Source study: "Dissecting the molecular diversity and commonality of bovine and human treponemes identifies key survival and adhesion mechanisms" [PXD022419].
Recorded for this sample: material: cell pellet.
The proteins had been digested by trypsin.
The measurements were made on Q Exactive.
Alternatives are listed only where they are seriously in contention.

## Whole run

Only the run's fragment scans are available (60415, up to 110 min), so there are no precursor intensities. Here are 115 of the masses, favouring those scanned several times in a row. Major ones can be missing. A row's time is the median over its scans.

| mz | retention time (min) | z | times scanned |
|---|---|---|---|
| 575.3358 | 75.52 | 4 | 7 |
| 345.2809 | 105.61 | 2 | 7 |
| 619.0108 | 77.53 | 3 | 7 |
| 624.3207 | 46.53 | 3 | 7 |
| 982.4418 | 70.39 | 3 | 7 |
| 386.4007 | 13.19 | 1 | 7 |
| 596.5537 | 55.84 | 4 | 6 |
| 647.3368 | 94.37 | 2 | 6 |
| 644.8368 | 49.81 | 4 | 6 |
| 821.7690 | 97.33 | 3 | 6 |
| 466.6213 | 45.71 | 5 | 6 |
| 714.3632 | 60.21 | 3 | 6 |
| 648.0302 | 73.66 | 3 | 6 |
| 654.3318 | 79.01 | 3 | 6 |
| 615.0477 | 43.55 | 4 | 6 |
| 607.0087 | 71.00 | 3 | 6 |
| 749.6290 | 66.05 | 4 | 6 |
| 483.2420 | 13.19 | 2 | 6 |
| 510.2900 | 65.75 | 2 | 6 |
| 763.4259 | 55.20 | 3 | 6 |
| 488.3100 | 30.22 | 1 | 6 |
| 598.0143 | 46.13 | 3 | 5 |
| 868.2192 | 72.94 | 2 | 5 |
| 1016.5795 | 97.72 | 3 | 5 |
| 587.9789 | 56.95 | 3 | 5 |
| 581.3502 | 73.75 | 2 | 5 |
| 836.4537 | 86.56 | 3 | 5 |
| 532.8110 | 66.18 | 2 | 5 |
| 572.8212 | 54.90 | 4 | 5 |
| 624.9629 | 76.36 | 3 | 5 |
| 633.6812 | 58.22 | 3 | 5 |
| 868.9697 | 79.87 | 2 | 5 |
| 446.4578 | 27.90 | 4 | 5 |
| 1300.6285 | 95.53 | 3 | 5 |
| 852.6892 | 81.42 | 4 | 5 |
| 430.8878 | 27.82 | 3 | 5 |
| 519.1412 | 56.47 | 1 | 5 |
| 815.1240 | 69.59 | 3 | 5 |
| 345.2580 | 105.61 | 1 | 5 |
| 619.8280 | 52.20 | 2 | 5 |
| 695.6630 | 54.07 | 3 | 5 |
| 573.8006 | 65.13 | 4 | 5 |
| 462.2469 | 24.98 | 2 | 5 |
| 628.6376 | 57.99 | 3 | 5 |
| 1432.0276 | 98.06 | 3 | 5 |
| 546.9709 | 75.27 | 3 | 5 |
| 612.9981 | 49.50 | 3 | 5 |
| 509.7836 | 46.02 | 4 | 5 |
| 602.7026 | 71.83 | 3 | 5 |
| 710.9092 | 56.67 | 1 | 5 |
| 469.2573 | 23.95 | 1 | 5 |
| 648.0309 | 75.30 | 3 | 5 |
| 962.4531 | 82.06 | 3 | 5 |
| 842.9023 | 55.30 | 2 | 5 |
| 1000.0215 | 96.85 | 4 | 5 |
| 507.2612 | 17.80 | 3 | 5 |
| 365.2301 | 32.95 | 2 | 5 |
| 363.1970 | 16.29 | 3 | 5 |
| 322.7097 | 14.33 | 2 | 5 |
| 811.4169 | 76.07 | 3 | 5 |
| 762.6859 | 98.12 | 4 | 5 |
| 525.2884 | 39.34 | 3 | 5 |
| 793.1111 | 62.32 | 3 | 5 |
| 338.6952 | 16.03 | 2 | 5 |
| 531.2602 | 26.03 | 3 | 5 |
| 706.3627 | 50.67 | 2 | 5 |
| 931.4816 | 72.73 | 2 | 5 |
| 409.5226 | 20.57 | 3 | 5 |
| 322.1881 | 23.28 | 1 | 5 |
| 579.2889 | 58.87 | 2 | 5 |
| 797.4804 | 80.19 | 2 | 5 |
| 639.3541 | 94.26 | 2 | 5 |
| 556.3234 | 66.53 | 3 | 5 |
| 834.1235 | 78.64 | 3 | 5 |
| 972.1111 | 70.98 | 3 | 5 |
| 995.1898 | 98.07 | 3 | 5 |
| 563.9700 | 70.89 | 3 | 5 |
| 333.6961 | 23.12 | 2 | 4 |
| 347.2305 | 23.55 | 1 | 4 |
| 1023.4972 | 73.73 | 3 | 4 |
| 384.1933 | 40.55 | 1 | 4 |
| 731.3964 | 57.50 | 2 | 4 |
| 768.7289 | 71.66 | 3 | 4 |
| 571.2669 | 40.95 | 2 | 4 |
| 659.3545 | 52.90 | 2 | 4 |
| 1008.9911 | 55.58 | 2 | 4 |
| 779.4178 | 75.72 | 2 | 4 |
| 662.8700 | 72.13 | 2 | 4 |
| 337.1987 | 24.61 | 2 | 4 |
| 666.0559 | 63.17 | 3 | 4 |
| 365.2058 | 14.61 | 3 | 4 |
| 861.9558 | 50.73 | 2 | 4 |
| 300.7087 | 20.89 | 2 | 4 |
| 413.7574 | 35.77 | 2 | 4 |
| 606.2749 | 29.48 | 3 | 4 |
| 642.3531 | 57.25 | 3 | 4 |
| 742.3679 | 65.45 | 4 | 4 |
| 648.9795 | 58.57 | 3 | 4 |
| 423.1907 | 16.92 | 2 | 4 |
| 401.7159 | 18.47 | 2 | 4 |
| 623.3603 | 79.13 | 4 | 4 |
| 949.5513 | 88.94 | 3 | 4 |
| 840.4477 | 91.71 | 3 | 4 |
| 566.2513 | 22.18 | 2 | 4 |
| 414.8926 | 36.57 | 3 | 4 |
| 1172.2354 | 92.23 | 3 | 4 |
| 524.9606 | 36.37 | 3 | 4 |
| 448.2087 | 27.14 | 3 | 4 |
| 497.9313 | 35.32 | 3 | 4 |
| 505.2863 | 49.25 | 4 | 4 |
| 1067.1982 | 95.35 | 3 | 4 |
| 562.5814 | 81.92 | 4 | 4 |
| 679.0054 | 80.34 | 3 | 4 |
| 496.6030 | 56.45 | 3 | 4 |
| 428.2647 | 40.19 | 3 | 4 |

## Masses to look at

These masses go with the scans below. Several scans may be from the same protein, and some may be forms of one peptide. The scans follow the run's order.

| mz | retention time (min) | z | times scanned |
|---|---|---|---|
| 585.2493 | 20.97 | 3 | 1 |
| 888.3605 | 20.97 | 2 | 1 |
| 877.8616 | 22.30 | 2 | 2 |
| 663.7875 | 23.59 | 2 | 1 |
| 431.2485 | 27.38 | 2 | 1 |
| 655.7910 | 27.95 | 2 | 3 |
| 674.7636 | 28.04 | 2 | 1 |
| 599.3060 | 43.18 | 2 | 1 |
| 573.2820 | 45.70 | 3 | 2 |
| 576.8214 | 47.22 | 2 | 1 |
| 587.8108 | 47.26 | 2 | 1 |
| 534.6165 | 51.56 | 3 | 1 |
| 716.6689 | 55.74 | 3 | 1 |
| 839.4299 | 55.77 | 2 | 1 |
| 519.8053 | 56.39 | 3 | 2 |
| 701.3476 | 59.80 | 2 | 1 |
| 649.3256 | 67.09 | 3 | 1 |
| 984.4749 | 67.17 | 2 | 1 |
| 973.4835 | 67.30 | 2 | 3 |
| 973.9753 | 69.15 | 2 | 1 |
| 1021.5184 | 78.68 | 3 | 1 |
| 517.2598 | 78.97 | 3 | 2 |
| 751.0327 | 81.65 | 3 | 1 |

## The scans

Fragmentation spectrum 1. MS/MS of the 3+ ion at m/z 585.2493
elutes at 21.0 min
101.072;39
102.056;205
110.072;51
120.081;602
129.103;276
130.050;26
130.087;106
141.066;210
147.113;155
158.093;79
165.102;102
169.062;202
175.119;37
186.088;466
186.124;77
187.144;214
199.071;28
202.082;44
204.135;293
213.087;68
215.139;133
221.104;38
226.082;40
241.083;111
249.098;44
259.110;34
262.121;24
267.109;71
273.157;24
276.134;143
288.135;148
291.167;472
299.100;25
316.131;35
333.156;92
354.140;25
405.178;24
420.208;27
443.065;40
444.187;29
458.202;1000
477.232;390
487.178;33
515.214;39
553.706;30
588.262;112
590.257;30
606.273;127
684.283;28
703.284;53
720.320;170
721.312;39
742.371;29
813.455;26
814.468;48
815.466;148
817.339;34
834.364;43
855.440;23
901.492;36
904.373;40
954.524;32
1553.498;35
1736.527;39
Shortlist:
1. ANFQEENSNNEGESGK (prob. 0.99)
Source protein: Flagellar filament outer layer protein FlaA (FUT82_03550, A0A0B7GV46, Treponema phagedenis)
Fragment ions:
  101.072 immonium Q
  102.056 immonium E
  120.081 immonium F
  129.103 y1-H2O
  130.087 y1-NH3
  147.113 y1
  158.093 a2
  169.062 b2-NH3
  186.088 b2
  186.124 y2-H2O
  202.082 internal-NS
  204.135 y2
  262.121 internal-NF
  273.157 y3-H2O
  276.134 internal-FQ
  291.167 y3
  316.131 b3-NH3
  333.156 b3
  405.178 internal-FQE
  420.208 y4
  444.187 b4-NH3
  477.232 y5
  588.262 y6-H2O
  590.257 b5
  606.273 y6
  703.284 y7-NH3
  720.320 y7
  817.339 y8-NH3
  834.364 y8
  904.373 y9-NH3

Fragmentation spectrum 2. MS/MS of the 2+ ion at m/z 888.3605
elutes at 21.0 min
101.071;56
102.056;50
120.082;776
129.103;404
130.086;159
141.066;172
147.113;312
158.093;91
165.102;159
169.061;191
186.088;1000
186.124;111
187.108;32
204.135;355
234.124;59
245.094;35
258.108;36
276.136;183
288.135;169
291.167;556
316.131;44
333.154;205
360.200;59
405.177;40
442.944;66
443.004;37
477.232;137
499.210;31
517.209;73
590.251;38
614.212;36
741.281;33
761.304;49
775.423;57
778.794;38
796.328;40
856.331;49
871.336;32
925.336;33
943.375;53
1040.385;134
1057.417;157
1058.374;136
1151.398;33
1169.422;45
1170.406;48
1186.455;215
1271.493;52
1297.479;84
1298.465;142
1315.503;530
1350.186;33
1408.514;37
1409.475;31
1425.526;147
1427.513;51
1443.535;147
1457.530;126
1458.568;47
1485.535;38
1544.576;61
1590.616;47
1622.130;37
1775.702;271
Relative to scan 1, this peptide measures about 21.98 Da heavier. The peaks in common include scan 1's b2, b3, b5, y1, y2, y3 and y5. Shifted by that mass: that scan's y8 to 856.331.
Shortlist:
1. ANFQEENSNNEGESGK and a sodium ion in place of a proton (+21.982 Da), position not fixed by the fragments (prob. 0.90)
Source protein: Flagellar filament outer layer protein FlaA (FUT82_03550, A0A0B7GV46, Treponema phagedenis)
Fragment ions:
  101.071 immonium Q
  102.056 immonium E
  120.082 immonium F
  129.103 y1-H2O
  130.086 y1-NH3
  147.113 y1
  158.093 a2
  169.061 b2-NH3
  186.088 b2
  186.124 y2-H2O
  187.108 y2-NH3
  204.135 y2
  258.108 internal-QE
  276.136 internal-FQ
  291.167 y3
  316.131 b3-NH3
  333.154 b3
  405.177 internal-FQE
  477.232 y5
  590.251 b5
  856.331 y8
  943.375 y9
  1040.385 y10-NH3
  1057.417 y10
  1169.422 y11-NH3
  1186.455 y11
  1297.479 y12-H2O
  1298.465 y12-NH3
  1315.503 y12
  1485.535 b13
  1590.616 y14
  1775.702 precursor

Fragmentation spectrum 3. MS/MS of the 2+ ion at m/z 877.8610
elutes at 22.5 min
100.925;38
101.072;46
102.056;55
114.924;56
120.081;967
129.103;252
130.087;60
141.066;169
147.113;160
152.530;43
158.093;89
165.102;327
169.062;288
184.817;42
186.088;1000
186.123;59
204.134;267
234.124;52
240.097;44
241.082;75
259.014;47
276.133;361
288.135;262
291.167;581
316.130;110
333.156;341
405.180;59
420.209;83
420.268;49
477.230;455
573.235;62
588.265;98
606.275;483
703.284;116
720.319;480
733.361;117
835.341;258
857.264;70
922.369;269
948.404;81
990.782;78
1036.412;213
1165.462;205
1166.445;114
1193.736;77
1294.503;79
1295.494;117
Against scan 1, this peptide measures about 0.98 Da heavier. Recurring here: that scan's b3, y1, y2, y3, y4, y5, y6 and y7. Shifted by that mass: that scan's y8 to 835.341.
Shortlist:
1. ANFQEENSN(+0.98)NEGESGK (prob. 0.80)
2. ANFQEENSNN(+0.98)EGESGK (prob. 0.15)
The fragments leave the site open.
Source protein: Flagellar filament outer layer protein FlaA (FUT82_03550, A0A0B7GV46, Treponema phagedenis)
Fragment ions (first sequence):
  101.072 immonium Q
  102.056 immonium E
  120.081 immonium F
  129.103 y1-H2O
  130.087 y1-NH3
  147.113 y1
  158.093 a2
  169.062 b2-NH3
  186.088 b2
  186.123 y2-H2O
  204.134 y2
  276.133 internal-FQ
  291.167 y3
  316.130 b3-NH3
  333.156 b3
  405.180 internal-FQE
  420.209 y4
  477.230 y5
  573.235 b5-NH3
  588.265 y6-H2O
  606.275 y6
  703.284 y7-NH3
  720.319 y7
  835.341 y8
  922.369 y9
  1036.412 y10
  1165.462 y11
  1294.503 y12

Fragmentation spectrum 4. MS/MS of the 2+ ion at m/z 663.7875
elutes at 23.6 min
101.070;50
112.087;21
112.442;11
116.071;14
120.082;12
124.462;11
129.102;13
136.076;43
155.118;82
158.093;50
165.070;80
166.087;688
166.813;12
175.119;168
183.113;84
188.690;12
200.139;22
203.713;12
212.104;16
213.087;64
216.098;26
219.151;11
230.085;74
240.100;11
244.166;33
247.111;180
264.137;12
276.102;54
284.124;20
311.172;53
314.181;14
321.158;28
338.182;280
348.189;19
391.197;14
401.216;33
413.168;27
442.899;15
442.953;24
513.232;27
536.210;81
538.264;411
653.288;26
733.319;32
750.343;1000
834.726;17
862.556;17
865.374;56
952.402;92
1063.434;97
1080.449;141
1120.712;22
Shortlist:
1. VM(+15.99)QSDPDAEYR (prob. 0.99)
Source protein: Flagellar filament outer layer protein FlaA (FUT82_03550, A0A0B7GV46, Treponema phagedenis)
Fragment ions:
  101.070 immonium Q
  112.087 immonium R-NH3
  136.076 immonium Y
  158.093 y1-NH3
  175.119 y1
  183.113 b2-CH4SO
  213.087 internal-DP
  216.098 internal-QS
  247.111 b2
  276.102 internal-M(+15.99)Q
  284.124 internal-PDA
  311.172 b3-CH4SO
  321.158 y2-NH3
  338.182 y2
  413.168 internal-PDAE
  513.232 b5-CH4SO
  538.264 y4
  653.288 y5
  733.319 y6-NH3
  750.343 y6
  865.374 y7
  952.402 y8
  1063.434 y9-NH3

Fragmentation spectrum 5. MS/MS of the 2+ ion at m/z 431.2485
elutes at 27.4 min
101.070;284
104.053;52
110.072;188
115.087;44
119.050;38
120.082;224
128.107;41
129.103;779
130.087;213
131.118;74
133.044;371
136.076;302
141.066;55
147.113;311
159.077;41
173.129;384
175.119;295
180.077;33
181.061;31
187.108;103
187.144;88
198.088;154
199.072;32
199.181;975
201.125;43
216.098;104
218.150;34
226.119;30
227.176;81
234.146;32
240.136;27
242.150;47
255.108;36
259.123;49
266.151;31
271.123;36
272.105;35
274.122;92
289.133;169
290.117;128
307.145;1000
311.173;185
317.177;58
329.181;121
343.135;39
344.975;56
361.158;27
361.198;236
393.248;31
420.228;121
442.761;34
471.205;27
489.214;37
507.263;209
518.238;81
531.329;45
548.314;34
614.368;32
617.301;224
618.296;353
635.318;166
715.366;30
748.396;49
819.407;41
Shortlist:
1. LIQSIC(+57.02)K (prob. 0.99)
Source protein: LytR family transcriptional regulator (TPHV1_40121, A0A0B7GVU5, Treponema phagedenis)
Fragment ions:
  101.070 immonium Q
  129.103 y1-H2O
  130.087 y1-NH3
  133.044 immonium C(cam)
  147.113 y1
  173.129 internal-SI-CO
  198.088 internal-QS-H2O
  199.181 a2
  201.125 internal-SI
  216.098 internal-QS
  227.176 b2
  242.150 internal-IQ
  274.122 internal-IC(+57.02)
  289.133 y2-H2O
  290.117 y2-NH3
  307.145 y2
  311.173 internal-IQS-H2O
  329.181 internal-IQS
  420.228 y3
  489.214 internal-QSIC(+57.02)
  507.263 y4
  618.296 y5-NH3
  635.318 y5
  748.396 y6

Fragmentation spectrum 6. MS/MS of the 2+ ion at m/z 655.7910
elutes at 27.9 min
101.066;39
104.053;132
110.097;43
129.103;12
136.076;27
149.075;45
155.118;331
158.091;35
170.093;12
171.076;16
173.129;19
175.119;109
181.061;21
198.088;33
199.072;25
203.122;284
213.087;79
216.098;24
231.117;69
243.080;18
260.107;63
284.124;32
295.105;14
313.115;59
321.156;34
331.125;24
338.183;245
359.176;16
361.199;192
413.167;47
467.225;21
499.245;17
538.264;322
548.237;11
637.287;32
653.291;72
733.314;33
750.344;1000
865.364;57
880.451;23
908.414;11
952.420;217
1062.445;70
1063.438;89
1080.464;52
Compared with scan 4, this peptide measures about 15.99 Da lighter. Shared peaks include scan 4's y1, y2, y4, y5, y6 and y7. Shifted by that mass: that scan's b2 to 231.117.
Shortlist:
1. VMQSDPDAEYR (prob. 0.99)
Source protein: Flagellar filament outer layer protein FlaA (FUT82_03550, A0A0B7GV46, Treponema phagedenis)
Fragment ions:
  104.053 immonium M
  136.076 immonium Y
  158.091 y1-NH3
  175.119 y1
  198.088 internal-QS-H2O
  203.122 a2
  213.087 internal-DP
  216.098 internal-QS
  231.117 b2
  260.107 internal-MQ
  284.124 internal-PDA
  313.115 internal-QSD-H2O
  321.156 y2-NH3
  331.125 internal-QSD
  338.183 y2
  359.176 b3
  413.167 internal-PDAE
  467.225 y3
  538.264 y4
  653.291 y5
  733.314 y6-NH3
  750.344 y6
  865.364 y7
  1062.445 y9-H2O
  1063.438 y9-NH3
  1080.464 y9

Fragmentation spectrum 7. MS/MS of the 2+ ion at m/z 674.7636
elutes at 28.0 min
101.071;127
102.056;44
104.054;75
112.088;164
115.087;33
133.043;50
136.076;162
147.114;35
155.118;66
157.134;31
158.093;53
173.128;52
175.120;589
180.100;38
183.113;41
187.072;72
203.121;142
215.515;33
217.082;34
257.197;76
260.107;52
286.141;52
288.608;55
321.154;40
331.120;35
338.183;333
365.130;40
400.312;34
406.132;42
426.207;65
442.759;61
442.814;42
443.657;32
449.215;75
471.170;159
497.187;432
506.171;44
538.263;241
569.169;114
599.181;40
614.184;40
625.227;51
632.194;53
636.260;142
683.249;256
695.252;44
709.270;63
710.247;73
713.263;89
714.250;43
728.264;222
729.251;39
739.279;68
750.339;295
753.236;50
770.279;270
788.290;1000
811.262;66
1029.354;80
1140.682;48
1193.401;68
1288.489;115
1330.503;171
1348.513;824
Against scan 6, the neutral mass is about 37.95 Da heavier. Recurring here: scan 6's y1, y2, y4 and y6.
Shortlist:
1. VMQSDPDAEYR with a calcium ion in place of two protons (+37.947 Da) (unlocalised) (prob. 0.90)
Source protein: Flagellar filament outer layer protein FlaA (FUT82_03550, A0A0B7GV46, Treponema phagedenis)
Fragment ions:
  101.071 immonium Q
  102.056 immonium E
  104.054 immonium M
  112.088 immonium R-NH3
  136.076 immonium Y
  158.093 y1-NH3
  175.120 y1
  203.121 a2
  321.154 y2-NH3
  338.183 y2
  449.215 y3-H2O
  538.263 y4
  599.181 b5
  625.227 y10 2+
  636.260 y5-NH3
  750.339 y6
  811.262 b7
  1348.513 precursor

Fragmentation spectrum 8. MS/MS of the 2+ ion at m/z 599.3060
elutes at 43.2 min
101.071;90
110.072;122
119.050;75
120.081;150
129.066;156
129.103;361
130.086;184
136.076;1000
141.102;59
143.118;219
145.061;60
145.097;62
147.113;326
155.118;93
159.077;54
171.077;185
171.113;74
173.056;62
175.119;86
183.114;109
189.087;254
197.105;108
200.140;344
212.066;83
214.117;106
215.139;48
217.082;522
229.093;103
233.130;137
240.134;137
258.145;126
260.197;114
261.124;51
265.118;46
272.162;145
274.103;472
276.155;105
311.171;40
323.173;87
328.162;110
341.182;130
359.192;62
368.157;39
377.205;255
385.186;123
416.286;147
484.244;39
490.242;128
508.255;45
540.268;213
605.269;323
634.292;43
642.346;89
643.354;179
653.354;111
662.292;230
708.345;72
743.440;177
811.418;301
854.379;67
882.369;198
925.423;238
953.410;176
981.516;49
Shortlist:
1. TDGISALYTEK (prob. 0.99)
Source protein: LytR family transcriptional regulator (TPHV1_40121, A0A0B7GVU5, Treponema phagedenis)
Fragment ions:
  129.103 y1-H2O
  130.086 y1-NH3
  136.076 immonium Y
  147.113 y1
  189.087 a2
  217.082 b2
  258.145 y2-H2O
  272.162 internal-ISA
  274.103 b3
  276.155 y2
  359.192 y3-H2O
  377.205 y3
  540.268 y4
  653.354 y5
  811.418 y7
  981.516 y9
Likely co-fragmented peptide: GRFEDGYGAVNNVGVIK (3+, m/z 598.97): y2 260.197, y4 416.286, b4 490.242, b5 605.269, b6 662.292, y7 743.440, b9 953.410

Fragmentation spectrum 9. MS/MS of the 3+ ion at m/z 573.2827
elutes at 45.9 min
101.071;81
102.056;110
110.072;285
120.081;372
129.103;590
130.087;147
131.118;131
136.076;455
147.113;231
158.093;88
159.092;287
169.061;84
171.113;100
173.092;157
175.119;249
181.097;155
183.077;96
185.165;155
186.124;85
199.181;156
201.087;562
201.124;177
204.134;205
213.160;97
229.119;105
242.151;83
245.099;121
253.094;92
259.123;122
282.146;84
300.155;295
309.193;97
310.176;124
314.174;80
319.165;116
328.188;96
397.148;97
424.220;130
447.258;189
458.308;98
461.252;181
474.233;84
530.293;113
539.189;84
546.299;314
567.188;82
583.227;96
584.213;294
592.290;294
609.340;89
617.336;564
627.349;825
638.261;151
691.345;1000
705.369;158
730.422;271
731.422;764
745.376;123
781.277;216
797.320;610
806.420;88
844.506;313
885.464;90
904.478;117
Shortlist:
1. QGDNWVDIVPM(+15.99)KDGK (prob. 0.90)
Source protein: Flagellar filament outer layer protein FlaA (FUT82_03550, A0A0B7GV46, Treponema phagedenis)
Fragment ions:
  101.071 a1
  129.103 y1-H2O
  130.087 y1-NH3
  147.113 y1
  158.093 a2
  159.092 immonium W
  169.061 b2-NH3
  186.124 y2-H2O
  204.134 y2
  319.165 y3
  328.188 internal-VDI
  397.148 b4-H2O
  447.258 y4
  530.293 y5-CH4SO
  583.227 b5-H2O
  584.213 b5-NH3
  627.349 y6-CH4SO
  691.345 y6
  797.320 b7-H2O
Likely co-fragmented peptide: EAVILAGGLGSR (2+, m/z 571.83): y1 175.119, b2 201.087, b3 300.155, y6 546.299, y7 617.336, y8 730.422

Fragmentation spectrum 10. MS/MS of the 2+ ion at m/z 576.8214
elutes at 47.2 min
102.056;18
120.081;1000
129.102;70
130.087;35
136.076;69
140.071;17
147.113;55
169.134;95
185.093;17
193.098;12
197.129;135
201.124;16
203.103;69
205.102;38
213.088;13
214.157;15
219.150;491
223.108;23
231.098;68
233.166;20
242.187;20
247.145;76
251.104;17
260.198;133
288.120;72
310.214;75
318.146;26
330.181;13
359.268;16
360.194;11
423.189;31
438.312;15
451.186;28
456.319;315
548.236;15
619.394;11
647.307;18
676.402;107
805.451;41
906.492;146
Shortlist:
1. FVTEGYPVLK (prob. 0.99)
Source protein: Flagellar filament outer layer protein FlaA (FUT82_03550, A0A0B7GV46, Treponema phagedenis)
Fragment ions:
  102.056 immonium E
  120.081 immonium F
  129.102 y1-H2O
  130.087 y1-NH3
  136.076 immonium Y
  147.113 y1
  169.134 internal-PV-CO
  197.129 internal-PV
  201.124 internal-VT
  203.103 internal-TE-CO
  213.088 internal-TE-H2O
  219.150 a2
  231.098 internal-TE
  242.187 y2-H2O
  247.145 b2
  260.198 y2
  288.120 internal-TEG
  310.214 internal-PVL
  318.146 internal-GYP
  330.181 b3-H2O
  359.268 y3
  360.194 internal-YPV
  438.312 y4-H2O
  451.186 internal-TEGY
  456.319 y4
  676.402 y6
  805.451 y7
  906.492 y8

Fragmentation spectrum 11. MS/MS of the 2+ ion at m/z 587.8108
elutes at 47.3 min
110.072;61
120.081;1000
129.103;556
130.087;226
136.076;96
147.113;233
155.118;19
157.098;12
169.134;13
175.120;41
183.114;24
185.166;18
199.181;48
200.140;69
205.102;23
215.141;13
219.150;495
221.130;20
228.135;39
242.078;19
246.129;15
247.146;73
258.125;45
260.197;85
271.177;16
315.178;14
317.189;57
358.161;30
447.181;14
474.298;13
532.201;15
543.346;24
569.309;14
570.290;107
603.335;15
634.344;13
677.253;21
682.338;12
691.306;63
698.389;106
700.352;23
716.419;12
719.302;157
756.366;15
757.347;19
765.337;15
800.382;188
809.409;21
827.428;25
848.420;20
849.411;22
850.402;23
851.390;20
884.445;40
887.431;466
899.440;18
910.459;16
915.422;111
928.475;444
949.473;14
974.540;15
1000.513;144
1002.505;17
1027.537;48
Relative to scan 10, the neutral mass is about 21.98 Da heavier. Shared peaks include scan 10's b2, y1 and y2. Shifted by that mass: that scan's y7 to 827.428, y8 to 928.475.
Shortlist:
1. FVTEGYPVLK + a sodium ion in place of a proton (+21.982 Da) (site open) (prob. 0.90)
Source protein: Flagellar filament outer layer protein FlaA (FUT82_03550, A0A0B7GV46, Treponema phagedenis)
Fragment ions:
  120.081 immonium F
  129.103 y1-H2O
  130.087 y1-NH3
  136.076 immonium Y
  147.113 y1
  219.150 a2
  247.146 b2
  260.197 y2
  691.306 a6
  719.302 b6
  827.428 y7
  887.431 a8
  910.459 y8-H2O
  915.422 b8
  928.475 y8
  1027.537 y9

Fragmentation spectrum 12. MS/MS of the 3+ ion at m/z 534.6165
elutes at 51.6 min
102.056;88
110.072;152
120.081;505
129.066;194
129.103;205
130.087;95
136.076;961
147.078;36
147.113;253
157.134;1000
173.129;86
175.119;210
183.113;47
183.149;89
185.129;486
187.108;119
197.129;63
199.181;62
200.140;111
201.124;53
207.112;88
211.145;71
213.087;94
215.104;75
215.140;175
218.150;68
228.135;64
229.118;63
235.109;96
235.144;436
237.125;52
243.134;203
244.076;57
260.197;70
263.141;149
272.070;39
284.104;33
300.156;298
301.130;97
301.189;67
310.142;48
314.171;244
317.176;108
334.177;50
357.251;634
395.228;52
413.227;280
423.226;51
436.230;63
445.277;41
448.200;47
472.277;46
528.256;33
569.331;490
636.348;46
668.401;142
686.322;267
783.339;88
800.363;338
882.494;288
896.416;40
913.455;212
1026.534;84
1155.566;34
Shortlist:
1. VYALEILNGTDTHR (prob. 0.99)
Source protein: LytR family transcriptional regulator (TPHV1_40121, A0A0B7GVU5, Treponema phagedenis)
Fragment ions:
  102.056 immonium E
  110.072 immonium H
  136.076 immonium Y
  175.119 y1
  207.112 y3 2+
  235.144 a2
  263.141 b2
  314.171 internal-ALE
  334.177 b3
  413.227 y3
  528.256 y4
  686.322 y6
  783.339 y7-NH3
  800.363 y7
  896.416 y8-NH3
  913.455 y8
  1026.534 y9
  1155.566 y10
Likely co-fragmented peptide: AIDVVPDPLK (2+, m/z 533.81): y1 147.113, b2 185.129, y2 260.197, b3 300.156, y3 357.251, y4 472.277, y5 569.331, y6 668.401, y8 882.494

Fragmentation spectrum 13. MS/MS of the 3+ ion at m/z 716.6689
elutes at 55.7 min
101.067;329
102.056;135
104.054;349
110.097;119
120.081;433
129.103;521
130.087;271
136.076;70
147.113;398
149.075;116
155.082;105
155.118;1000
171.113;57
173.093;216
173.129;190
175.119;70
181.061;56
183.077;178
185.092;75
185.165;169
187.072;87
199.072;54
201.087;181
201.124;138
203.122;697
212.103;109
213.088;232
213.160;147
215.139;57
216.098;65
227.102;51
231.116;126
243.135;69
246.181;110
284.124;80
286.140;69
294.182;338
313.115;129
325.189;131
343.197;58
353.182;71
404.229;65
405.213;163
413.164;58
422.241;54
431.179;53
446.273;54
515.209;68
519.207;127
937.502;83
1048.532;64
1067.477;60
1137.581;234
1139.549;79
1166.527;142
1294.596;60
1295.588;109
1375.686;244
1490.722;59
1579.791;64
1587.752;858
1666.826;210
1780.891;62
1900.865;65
Against scan 6, this peptide measures about 837.42 Da heavier. Recurring here: that scan's b2. Shifted by that mass: scan 6's y4 to 1375.686 (y11 here), y5 to 1490.722 (y12 here), y6 to 1587.752 (y13 here).
Shortlist:
1. VMQSDPDAEYRFMGVQFK (prob. 0.90)
Source protein: Flagellar filament outer layer protein FlaA (FUT82_03550, A0A0B7GV46, Treponema phagedenis)
Fragment ions:
  102.056 immonium E
  104.054 immonium M
  120.081 immonium F
  129.103 y1-H2O
  130.087 y1-NH3
  136.076 immonium Y
  147.113 y1
  203.122 a2
  231.116 b2
  284.124 internal-PDA
  294.182 y2
  404.229 y3-H2O
  405.213 y3-NH3
  413.164 internal-PDAE
  422.241 y3
  1375.686 y11
  1490.722 y12
  1587.752 y13
  1900.865 y16-NH3

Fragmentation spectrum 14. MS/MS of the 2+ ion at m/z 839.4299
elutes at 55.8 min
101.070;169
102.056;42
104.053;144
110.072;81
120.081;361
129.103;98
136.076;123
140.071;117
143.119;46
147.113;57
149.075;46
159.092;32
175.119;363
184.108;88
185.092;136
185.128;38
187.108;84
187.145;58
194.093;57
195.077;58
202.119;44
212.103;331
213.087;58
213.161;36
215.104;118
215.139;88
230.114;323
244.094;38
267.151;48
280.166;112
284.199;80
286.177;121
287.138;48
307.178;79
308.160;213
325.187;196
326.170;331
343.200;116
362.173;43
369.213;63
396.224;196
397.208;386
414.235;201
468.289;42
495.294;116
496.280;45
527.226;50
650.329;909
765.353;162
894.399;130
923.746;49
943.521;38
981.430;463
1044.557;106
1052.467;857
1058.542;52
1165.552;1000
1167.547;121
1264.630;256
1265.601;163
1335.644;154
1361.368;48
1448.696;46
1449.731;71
Shortlist:
1. QTLAVLASEDGAAFER (prob. 0.99)
Source protein: LytR family transcriptional regulator (TPHV1_40121, A0A0B7GVU5, Treponema phagedenis)
Fragment ions:
  101.070 a1
  102.056 immonium E
  120.081 immonium F
  175.119 y1
  185.128 internal-LA
  187.145 internal-TL-CO
  202.119 a2
  212.103 b2-H2O
  213.087 b2-NH3
  213.161 internal-VL
  215.139 internal-TL
  230.114 b2
  244.094 internal-DGA
  284.199 internal-LAV
  286.177 internal-TLA
  287.138 y2-NH3
  325.187 b3-H2O
  326.170 b3-NH3
  343.200 b3
  396.224 b4-H2O
  397.208 b4-NH3
  414.235 b4
  495.294 b5-H2O
  496.280 b5-NH3
  650.329 y6
  765.353 y7
  894.399 y8
  981.430 y9
  1052.467 y10
  1165.552 y11
  1264.630 y12

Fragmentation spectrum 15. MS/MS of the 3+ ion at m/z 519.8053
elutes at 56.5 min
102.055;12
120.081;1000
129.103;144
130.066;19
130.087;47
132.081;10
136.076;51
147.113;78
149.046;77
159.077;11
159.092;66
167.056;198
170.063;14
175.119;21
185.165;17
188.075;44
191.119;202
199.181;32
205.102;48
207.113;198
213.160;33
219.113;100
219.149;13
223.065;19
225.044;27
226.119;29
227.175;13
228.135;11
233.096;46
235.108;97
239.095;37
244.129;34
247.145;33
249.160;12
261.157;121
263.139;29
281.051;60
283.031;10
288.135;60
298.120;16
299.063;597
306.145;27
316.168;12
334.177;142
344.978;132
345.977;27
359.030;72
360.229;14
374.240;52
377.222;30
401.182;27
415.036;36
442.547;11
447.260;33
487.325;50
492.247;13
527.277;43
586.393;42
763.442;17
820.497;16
Shortlist: none found
Part of the spectrum fits: FASFVLLNK (2+, m/z 519.81): y1 147.113, b2 219.113, y2 261.157, b3 306.145, y3 374.240, y4 487.325, y5 586.393, y7 820.497

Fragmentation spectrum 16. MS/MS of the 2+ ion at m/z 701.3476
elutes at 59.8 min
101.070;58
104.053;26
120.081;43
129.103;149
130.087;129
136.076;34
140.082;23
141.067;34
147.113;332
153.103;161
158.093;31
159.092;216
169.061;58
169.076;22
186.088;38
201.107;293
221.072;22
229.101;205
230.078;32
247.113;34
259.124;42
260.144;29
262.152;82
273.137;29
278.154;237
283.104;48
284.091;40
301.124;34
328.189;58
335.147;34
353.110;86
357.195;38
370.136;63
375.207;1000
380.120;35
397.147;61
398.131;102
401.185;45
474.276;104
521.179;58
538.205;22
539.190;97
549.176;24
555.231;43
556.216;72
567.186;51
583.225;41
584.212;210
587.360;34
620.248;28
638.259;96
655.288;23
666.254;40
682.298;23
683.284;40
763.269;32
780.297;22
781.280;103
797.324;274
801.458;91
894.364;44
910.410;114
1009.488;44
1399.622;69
Shortlist:
1. QGDNWVDIVPMK (prob. 0.99)
Source protein: Flagellar filament outer layer protein FlaA (FUT82_03550, A0A0B7GV46, Treponema phagedenis)
Fragment ions:
  101.070 a1
  104.053 immonium M
  129.103 y1-H2O
  130.087 y1-NH3
  147.113 y1
  158.093 a2
  159.092 immonium W
  169.061 b2-NH3
  186.088 b2
  201.107 internal-PM-CO
  229.101 internal-PM
  230.078 internal-DN
  260.144 y2-H2O
  278.154 y2
  283.104 b3-H2O
  284.091 b3-NH3
  328.189 internal-VDI
  357.195 y3-H2O
  375.207 y3
  397.147 b4-H2O
  398.131 b4-NH3
  401.185 internal-WVD
  474.276 y4
  583.225 b5-H2O
  584.212 b5-NH3
  587.360 y5
  682.298 b6-H2O
  683.284 b6-NH3
  797.324 b7-H2O
  801.458 y7
  910.410 b8-H2O

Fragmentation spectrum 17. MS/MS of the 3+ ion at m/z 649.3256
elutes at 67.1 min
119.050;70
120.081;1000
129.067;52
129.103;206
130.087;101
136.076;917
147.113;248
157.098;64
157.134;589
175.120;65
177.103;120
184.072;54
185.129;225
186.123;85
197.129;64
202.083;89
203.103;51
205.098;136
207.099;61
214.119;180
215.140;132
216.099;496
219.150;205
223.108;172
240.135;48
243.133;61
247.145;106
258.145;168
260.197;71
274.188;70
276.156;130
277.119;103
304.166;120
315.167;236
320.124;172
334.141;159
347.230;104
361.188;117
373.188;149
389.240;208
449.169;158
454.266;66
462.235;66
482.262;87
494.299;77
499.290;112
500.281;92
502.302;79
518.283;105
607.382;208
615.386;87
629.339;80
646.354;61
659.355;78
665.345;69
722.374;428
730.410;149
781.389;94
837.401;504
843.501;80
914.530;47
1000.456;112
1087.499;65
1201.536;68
Shortlist:
1. ALTNVFVNSYDGFELEK (prob. 0.99)
Source protein: Flagellar filament outer layer protein FlaA (FUT82_03550, A0A0B7GV46, Treponema phagedenis)
Fragment ions:
  120.081 immonium F
  129.103 y1-H2O
  130.087 y1-NH3
  136.076 immonium Y
  147.113 y1
  157.134 a2
  177.103 internal-GF-CO
  184.072 internal-NS-H2O
  185.129 b2
  186.123 internal-NV-CO
  197.129 internal-LT-H2O
  202.083 internal-NS
  205.098 internal-GF
  214.119 internal-NV
  215.140 internal-LT
  216.099 internal-TN
  219.150 internal-VF-CO
  243.133 internal-EL
  247.145 internal-VF
  258.145 y2-H2O
  276.156 y2
  277.119 internal-FE
  315.167 internal-TNV
  320.124 internal-DGF
  334.141 internal-GFE
  361.188 internal-NVF
  389.240 y3
  449.169 internal-DGFE
  462.235 internal-TNVF
  482.262 b5-NH3
  499.290 b5
  518.283 y4
  646.354 b6
  722.374 y6
  837.401 y7
  1000.456 y8
  1087.499 y9
  1201.536 y10

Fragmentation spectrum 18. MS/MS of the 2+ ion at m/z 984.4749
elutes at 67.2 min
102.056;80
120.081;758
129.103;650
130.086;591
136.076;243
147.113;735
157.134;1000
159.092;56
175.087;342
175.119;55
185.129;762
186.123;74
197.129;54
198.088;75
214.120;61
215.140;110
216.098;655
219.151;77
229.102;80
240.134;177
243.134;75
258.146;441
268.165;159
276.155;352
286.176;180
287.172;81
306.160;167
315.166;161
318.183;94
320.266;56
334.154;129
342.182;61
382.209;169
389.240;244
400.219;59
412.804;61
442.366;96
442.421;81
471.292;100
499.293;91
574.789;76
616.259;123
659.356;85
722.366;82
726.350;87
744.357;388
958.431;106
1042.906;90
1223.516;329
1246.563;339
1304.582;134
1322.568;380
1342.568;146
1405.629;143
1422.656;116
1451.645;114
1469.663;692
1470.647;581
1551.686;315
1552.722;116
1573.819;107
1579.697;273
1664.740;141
Compared with scan 17, the neutral mass is about 21.98 Da heavier. The peaks in common include that scan's b2, b5, y1, y2, y3 and y6. Moved by the same mass: scan 17's y10 to 1223.516.
Shortlist:
1. ALTNVFVNSYDGFELEK and a sodium ion in place of a proton (+21.982 Da), position not fixed by the fragments (prob. 0.90)
Source protein: Flagellar filament outer layer protein FlaA (FUT82_03550, A0A0B7GV46, Treponema phagedenis)
Fragment ions:
  102.056 immonium E
  120.081 immonium F
  129.103 y1-H2O
  130.086 y1-NH3
  136.076 immonium Y
  147.113 y1
  157.134 a2
  185.129 b2
  186.123 internal-NV-CO
  197.129 internal-LT-H2O
  198.088 internal-TN-H2O
  214.120 internal-NV
  215.140 internal-LT
  216.098 internal-TN
  243.134 internal-EL
  258.146 y2-H2O
  268.165 b3-H2O
  276.155 y2
  286.176 b3
  315.166 internal-TNV
  382.209 b4-H2O
  389.240 y3
  400.219 b4
  471.292 a5
  499.293 b5
  722.366 y6
  1223.516 y10
  1246.563 b11
  1304.582 y11-H2O
  1322.568 y11
  1451.645 y12-H2O
  1469.663 y12
  1551.686 y13-NH3
  1579.697 b14
  1664.740 y14-H2O

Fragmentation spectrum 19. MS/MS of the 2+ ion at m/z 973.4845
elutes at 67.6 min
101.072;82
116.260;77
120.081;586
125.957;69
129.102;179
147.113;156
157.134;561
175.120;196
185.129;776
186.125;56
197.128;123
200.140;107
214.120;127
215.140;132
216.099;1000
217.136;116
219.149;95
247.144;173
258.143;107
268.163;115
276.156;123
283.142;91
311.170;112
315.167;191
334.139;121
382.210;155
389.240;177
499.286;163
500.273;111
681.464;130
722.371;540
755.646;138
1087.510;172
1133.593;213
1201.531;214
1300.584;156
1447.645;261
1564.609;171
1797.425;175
Same neutral mass as scan 17, in a different charge state. Shared peaks include that scan's b2, b5, y1, y2, y3, y6, y9 and y10.
Shortlist:
1. ALTNVFVNSYDGFELEK (prob. 0.99)
Source protein: Flagellar filament outer layer protein FlaA (FUT82_03550, A0A0B7GV46, Treponema phagedenis)
Fragment ions:
  120.081 immonium F
  129.102 y1-H2O
  147.113 y1
  157.134 a2
  185.129 b2
  186.125 internal-NV-CO
  197.128 internal-LT-H2O
  214.120 internal-NV
  215.140 internal-LT
  216.099 internal-TN
  219.149 internal-VF-CO
  247.144 internal-VF
  258.143 y2-H2O
  268.163 b3-H2O
  276.156 y2
  315.167 internal-TNV
  334.139 internal-GFE
  382.210 b4-H2O
  389.240 y3
  499.286 b5
  500.273 y4-H2O
  722.371 y6
  1087.510 y9
  1201.531 y10
  1300.584 y11
  1447.645 y12

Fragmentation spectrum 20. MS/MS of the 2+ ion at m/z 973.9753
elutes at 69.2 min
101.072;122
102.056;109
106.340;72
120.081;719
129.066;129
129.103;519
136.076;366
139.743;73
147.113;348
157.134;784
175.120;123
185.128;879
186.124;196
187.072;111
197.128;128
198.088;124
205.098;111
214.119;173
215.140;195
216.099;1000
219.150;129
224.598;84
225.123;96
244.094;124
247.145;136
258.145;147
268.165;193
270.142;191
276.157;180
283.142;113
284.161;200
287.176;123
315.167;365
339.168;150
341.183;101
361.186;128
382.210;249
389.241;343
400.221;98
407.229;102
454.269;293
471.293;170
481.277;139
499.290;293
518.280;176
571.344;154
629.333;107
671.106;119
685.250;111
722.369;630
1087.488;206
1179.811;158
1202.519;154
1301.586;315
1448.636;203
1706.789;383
Against scan 17, this peptide measures about 0.98 Da heavier. The peaks in common include scan 17's b2, b5, y1, y2, y3, y4, y6 and y9. Moved by the same mass: scan 17's y10 to 1202.519.
Shortlist:
1. ALTNVFVN(+0.98)SYDGFELEK (prob. 0.99)
Source protein: Flagellar filament outer layer protein FlaA (FUT82_03550, A0A0B7GV46, Treponema phagedenis)
Fragment ions:
  102.056 immonium E
  120.081 immonium F
  129.103 y1-H2O
  136.076 immonium Y
  147.113 y1
  157.134 a2
  185.128 b2
  186.124 internal-NV-CO
  197.128 internal-LT-H2O
  198.088 internal-TN-H2O
  205.098 internal-GF
  214.119 internal-NV
  215.140 internal-LT
  216.099 internal-TN
  219.150 internal-VF-CO
  247.145 internal-VF
  258.145 y2-H2O
  268.165 b3-H2O
  276.157 y2
  315.167 internal-TNV
  361.186 internal-NVF
  382.210 b4-H2O
  389.241 y3
  400.221 b4
  471.293 a5
  481.277 b5-H2O
  499.290 b5
  518.280 y4
  629.333 b6-NH3
  722.369 y6
  1087.488 y9
  1202.519 y10
  1301.586 y11
  1448.636 y12

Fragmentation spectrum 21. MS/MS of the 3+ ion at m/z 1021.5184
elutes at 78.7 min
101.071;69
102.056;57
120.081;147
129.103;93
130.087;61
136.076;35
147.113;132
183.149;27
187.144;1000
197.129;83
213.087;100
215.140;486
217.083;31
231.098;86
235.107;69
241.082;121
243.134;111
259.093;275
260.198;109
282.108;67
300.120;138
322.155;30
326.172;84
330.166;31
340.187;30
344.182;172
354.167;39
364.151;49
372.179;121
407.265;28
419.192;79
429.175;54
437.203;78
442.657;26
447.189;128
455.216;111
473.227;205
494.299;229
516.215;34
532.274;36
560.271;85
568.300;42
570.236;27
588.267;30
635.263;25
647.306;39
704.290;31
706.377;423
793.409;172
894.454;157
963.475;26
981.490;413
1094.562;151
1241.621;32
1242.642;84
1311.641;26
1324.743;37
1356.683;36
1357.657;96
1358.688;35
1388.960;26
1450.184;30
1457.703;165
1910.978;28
Shortlist: no confident match
Part of the spectrum fits: TIEELTDFLSTSPDSFIK (2+, m/z 1022.02): y1 147.113, b2 215.140, y2 260.198, b3 344.182, y3 407.265, b4 473.227, y4 494.299, y6 706.377, y7 793.409, y8 894.454, y9 981.490

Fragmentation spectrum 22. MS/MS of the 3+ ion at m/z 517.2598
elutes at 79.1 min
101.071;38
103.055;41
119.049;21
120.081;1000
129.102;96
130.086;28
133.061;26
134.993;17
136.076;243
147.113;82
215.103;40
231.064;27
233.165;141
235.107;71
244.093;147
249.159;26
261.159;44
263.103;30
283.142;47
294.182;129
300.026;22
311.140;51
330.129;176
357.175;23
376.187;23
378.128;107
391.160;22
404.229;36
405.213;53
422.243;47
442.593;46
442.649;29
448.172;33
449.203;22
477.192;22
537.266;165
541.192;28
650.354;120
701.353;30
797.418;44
Shortlist:
1. VDDFYIFIDQFK (prob. 0.99)
Source protein: Flagellar filament outer layer protein FlaA (FUT82_03550, A0A0B7GV46, Treponema phagedenis)
Fragment ions:
  101.071 immonium Q
  120.081 immonium F
  129.102 y1-H2O
  130.086 y1-NH3
  136.076 immonium Y
  147.113 y1
  215.103 b2
  231.064 internal-DD
  233.165 internal-IF-CO
  235.107 internal-DF-CO
  244.093 internal-DQ
  261.159 internal-IF
  263.103 internal-DF
  283.142 internal-FY-CO
  294.182 y2
  311.140 internal-FY
  330.129 b3
  357.175 internal-IDQ
  376.187 internal-FID
  378.128 internal-DDF
  391.160 internal-DQF
  404.229 y3-H2O
  405.213 y3-NH3
  422.243 y3
  449.203 a4
  477.192 b4
  537.266 y4
  541.192 internal-DDFY
  650.354 y5
  797.418 y6

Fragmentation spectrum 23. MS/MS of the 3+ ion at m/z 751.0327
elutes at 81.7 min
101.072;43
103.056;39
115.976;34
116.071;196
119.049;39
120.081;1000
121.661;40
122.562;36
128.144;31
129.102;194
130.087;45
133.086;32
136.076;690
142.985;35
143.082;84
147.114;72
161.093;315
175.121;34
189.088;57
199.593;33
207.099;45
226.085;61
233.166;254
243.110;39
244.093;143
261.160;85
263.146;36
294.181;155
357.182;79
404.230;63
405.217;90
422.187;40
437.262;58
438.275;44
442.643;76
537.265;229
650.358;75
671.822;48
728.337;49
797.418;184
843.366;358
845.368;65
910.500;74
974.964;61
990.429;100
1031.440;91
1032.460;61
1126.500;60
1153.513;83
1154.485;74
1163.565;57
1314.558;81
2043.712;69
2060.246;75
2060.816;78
Against scan 22, the neutral mass is about 701.32 Da heavier. The peaks in common include scan 22's y1, y2, y4, y5 and y6. Moved by the same mass: scan 22's b3 to 1031.440 (b9 here).
Shortlist:
1. TSPMERVDDFYIFIDQFK (prob. 0.90)
Source protein: Flagellar filament outer layer protein FlaA (FUT82_03550, A0A0B7GV46, Treponema phagedenis)
Fragment ions:
  101.072 immonium Q
  120.081 immonium F
  129.102 y1-H2O
  130.087 y1-NH3
  136.076 immonium Y
  147.114 y1
  161.093 a2
  189.088 b2
  233.166 internal-IF-CO
  244.093 internal-DQ
  261.160 internal-IF
  294.181 y2
  404.230 y3-H2O
  405.217 y3-NH3
  537.265 y4
  650.358 y5
  728.337 internal-PMERVD
  797.418 y6
  910.500 y7
  974.964 y15-NH3 2+
  1031.440 b9

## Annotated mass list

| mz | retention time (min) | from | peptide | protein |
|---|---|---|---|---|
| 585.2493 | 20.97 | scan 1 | ANFQEENSNNEGESGK | Flagellar filament outer layer protein FlaA (A0A0B7GV46) |
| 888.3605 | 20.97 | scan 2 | ANFQEENSNNEGESGK with a sodium ion in place of a proton (+21.982 Da) (unlocalised) | Flagellar filament outer layer protein FlaA (A0A0B7GV46) |
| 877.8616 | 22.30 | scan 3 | ANFQEENSN(+0.98)NEGESGK (site uncertain) | Flagellar filament outer layer protein FlaA (A0A0B7GV46) |
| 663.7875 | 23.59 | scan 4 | VM(+15.99)QSDPDAEYR | Flagellar filament outer layer protein FlaA (A0A0B7GV46) |
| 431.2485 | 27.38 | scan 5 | LIQSIC(+57.02)K | LytR family transcriptional regulator (A0A0B7GVU5) |
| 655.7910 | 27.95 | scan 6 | VMQSDPDAEYR | Flagellar filament outer layer protein FlaA (A0A0B7GV46) |
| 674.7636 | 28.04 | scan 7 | VMQSDPDAEYR with a calcium ion in place of two protons (+37.947 Da) (unlocalised) | Flagellar filament outer layer protein FlaA (A0A0B7GV46) |
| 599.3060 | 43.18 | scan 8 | TDGISALYTEK | LytR family transcriptional regulator (A0A0B7GVU5) |
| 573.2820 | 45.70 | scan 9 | QGDNWVDIVPM(+15.99)KDGK | Flagellar filament outer layer protein FlaA (A0A0B7GV46) |
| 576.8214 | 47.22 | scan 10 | FVTEGYPVLK | Flagellar filament outer layer protein FlaA (A0A0B7GV46) |
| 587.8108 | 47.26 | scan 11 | FVTEGYPVLK with a sodium ion in place of a proton (+21.982 Da); the site is not settled | Flagellar filament outer layer protein FlaA (A0A0B7GV46) |
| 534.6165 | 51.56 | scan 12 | VYALEILNGTDTHR | LytR family transcriptional regulator (A0A0B7GVU5) |
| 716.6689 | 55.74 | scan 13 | VMQSDPDAEYRFMGVQFK | Flagellar filament outer layer protein FlaA (A0A0B7GV46) |
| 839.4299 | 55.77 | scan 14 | QTLAVLASEDGAAFER | LytR family transcriptional regulator (A0A0B7GVU5) |
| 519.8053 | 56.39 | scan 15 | unknown | - |
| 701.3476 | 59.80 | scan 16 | QGDNWVDIVPMK | Flagellar filament outer layer protein FlaA (A0A0B7GV46) |
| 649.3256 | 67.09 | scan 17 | ALTNVFVNSYDGFELEK | Flagellar filament outer layer protein FlaA (A0A0B7GV46) |
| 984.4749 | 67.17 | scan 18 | ALTNVFVNSYDGFELEK plus a sodium ion in place of a proton (+21.982 Da), site not determined | Flagellar filament outer layer protein FlaA (A0A0B7GV46) |
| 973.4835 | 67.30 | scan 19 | ALTNVFVNSYDGFELEK | Flagellar filament outer layer protein FlaA (A0A0B7GV46) |
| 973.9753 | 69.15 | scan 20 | ALTNVFVN(+0.98)SYDGFELEK | Flagellar filament outer layer protein FlaA (A0A0B7GV46) |
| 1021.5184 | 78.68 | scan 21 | unknown | - |
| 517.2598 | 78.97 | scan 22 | VDDFYIFIDQFK | Flagellar filament outer layer protein FlaA (A0A0B7GV46) |
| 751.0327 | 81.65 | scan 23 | TSPMERVDDFYIFIDQFK | Flagellar filament outer layer protein FlaA (A0A0B7GV46) |

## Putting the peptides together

- Scans 1, 2, 3, 4, 6, 7, 9, 10, 11, 13, 16, 17, 18, 19, 20, 22 and 23: 9 peptides of Flagellar filament outer layer protein FlaA (FUT82_03550, A0A0B7GV46, Treponema phagedenis). These scans cover residues 52-61, 72-89, 93-107 and 190-240 of its 240 residues.
- Scans 5, 8, 12 and 14: 4 peptides of LytR family transcriptional regulator (TPHV1_40121, A0A0B7GVU5, Treponema phagedenis). These scans cover residues 108-118, 251-257 and 296-325 of its 414 residues.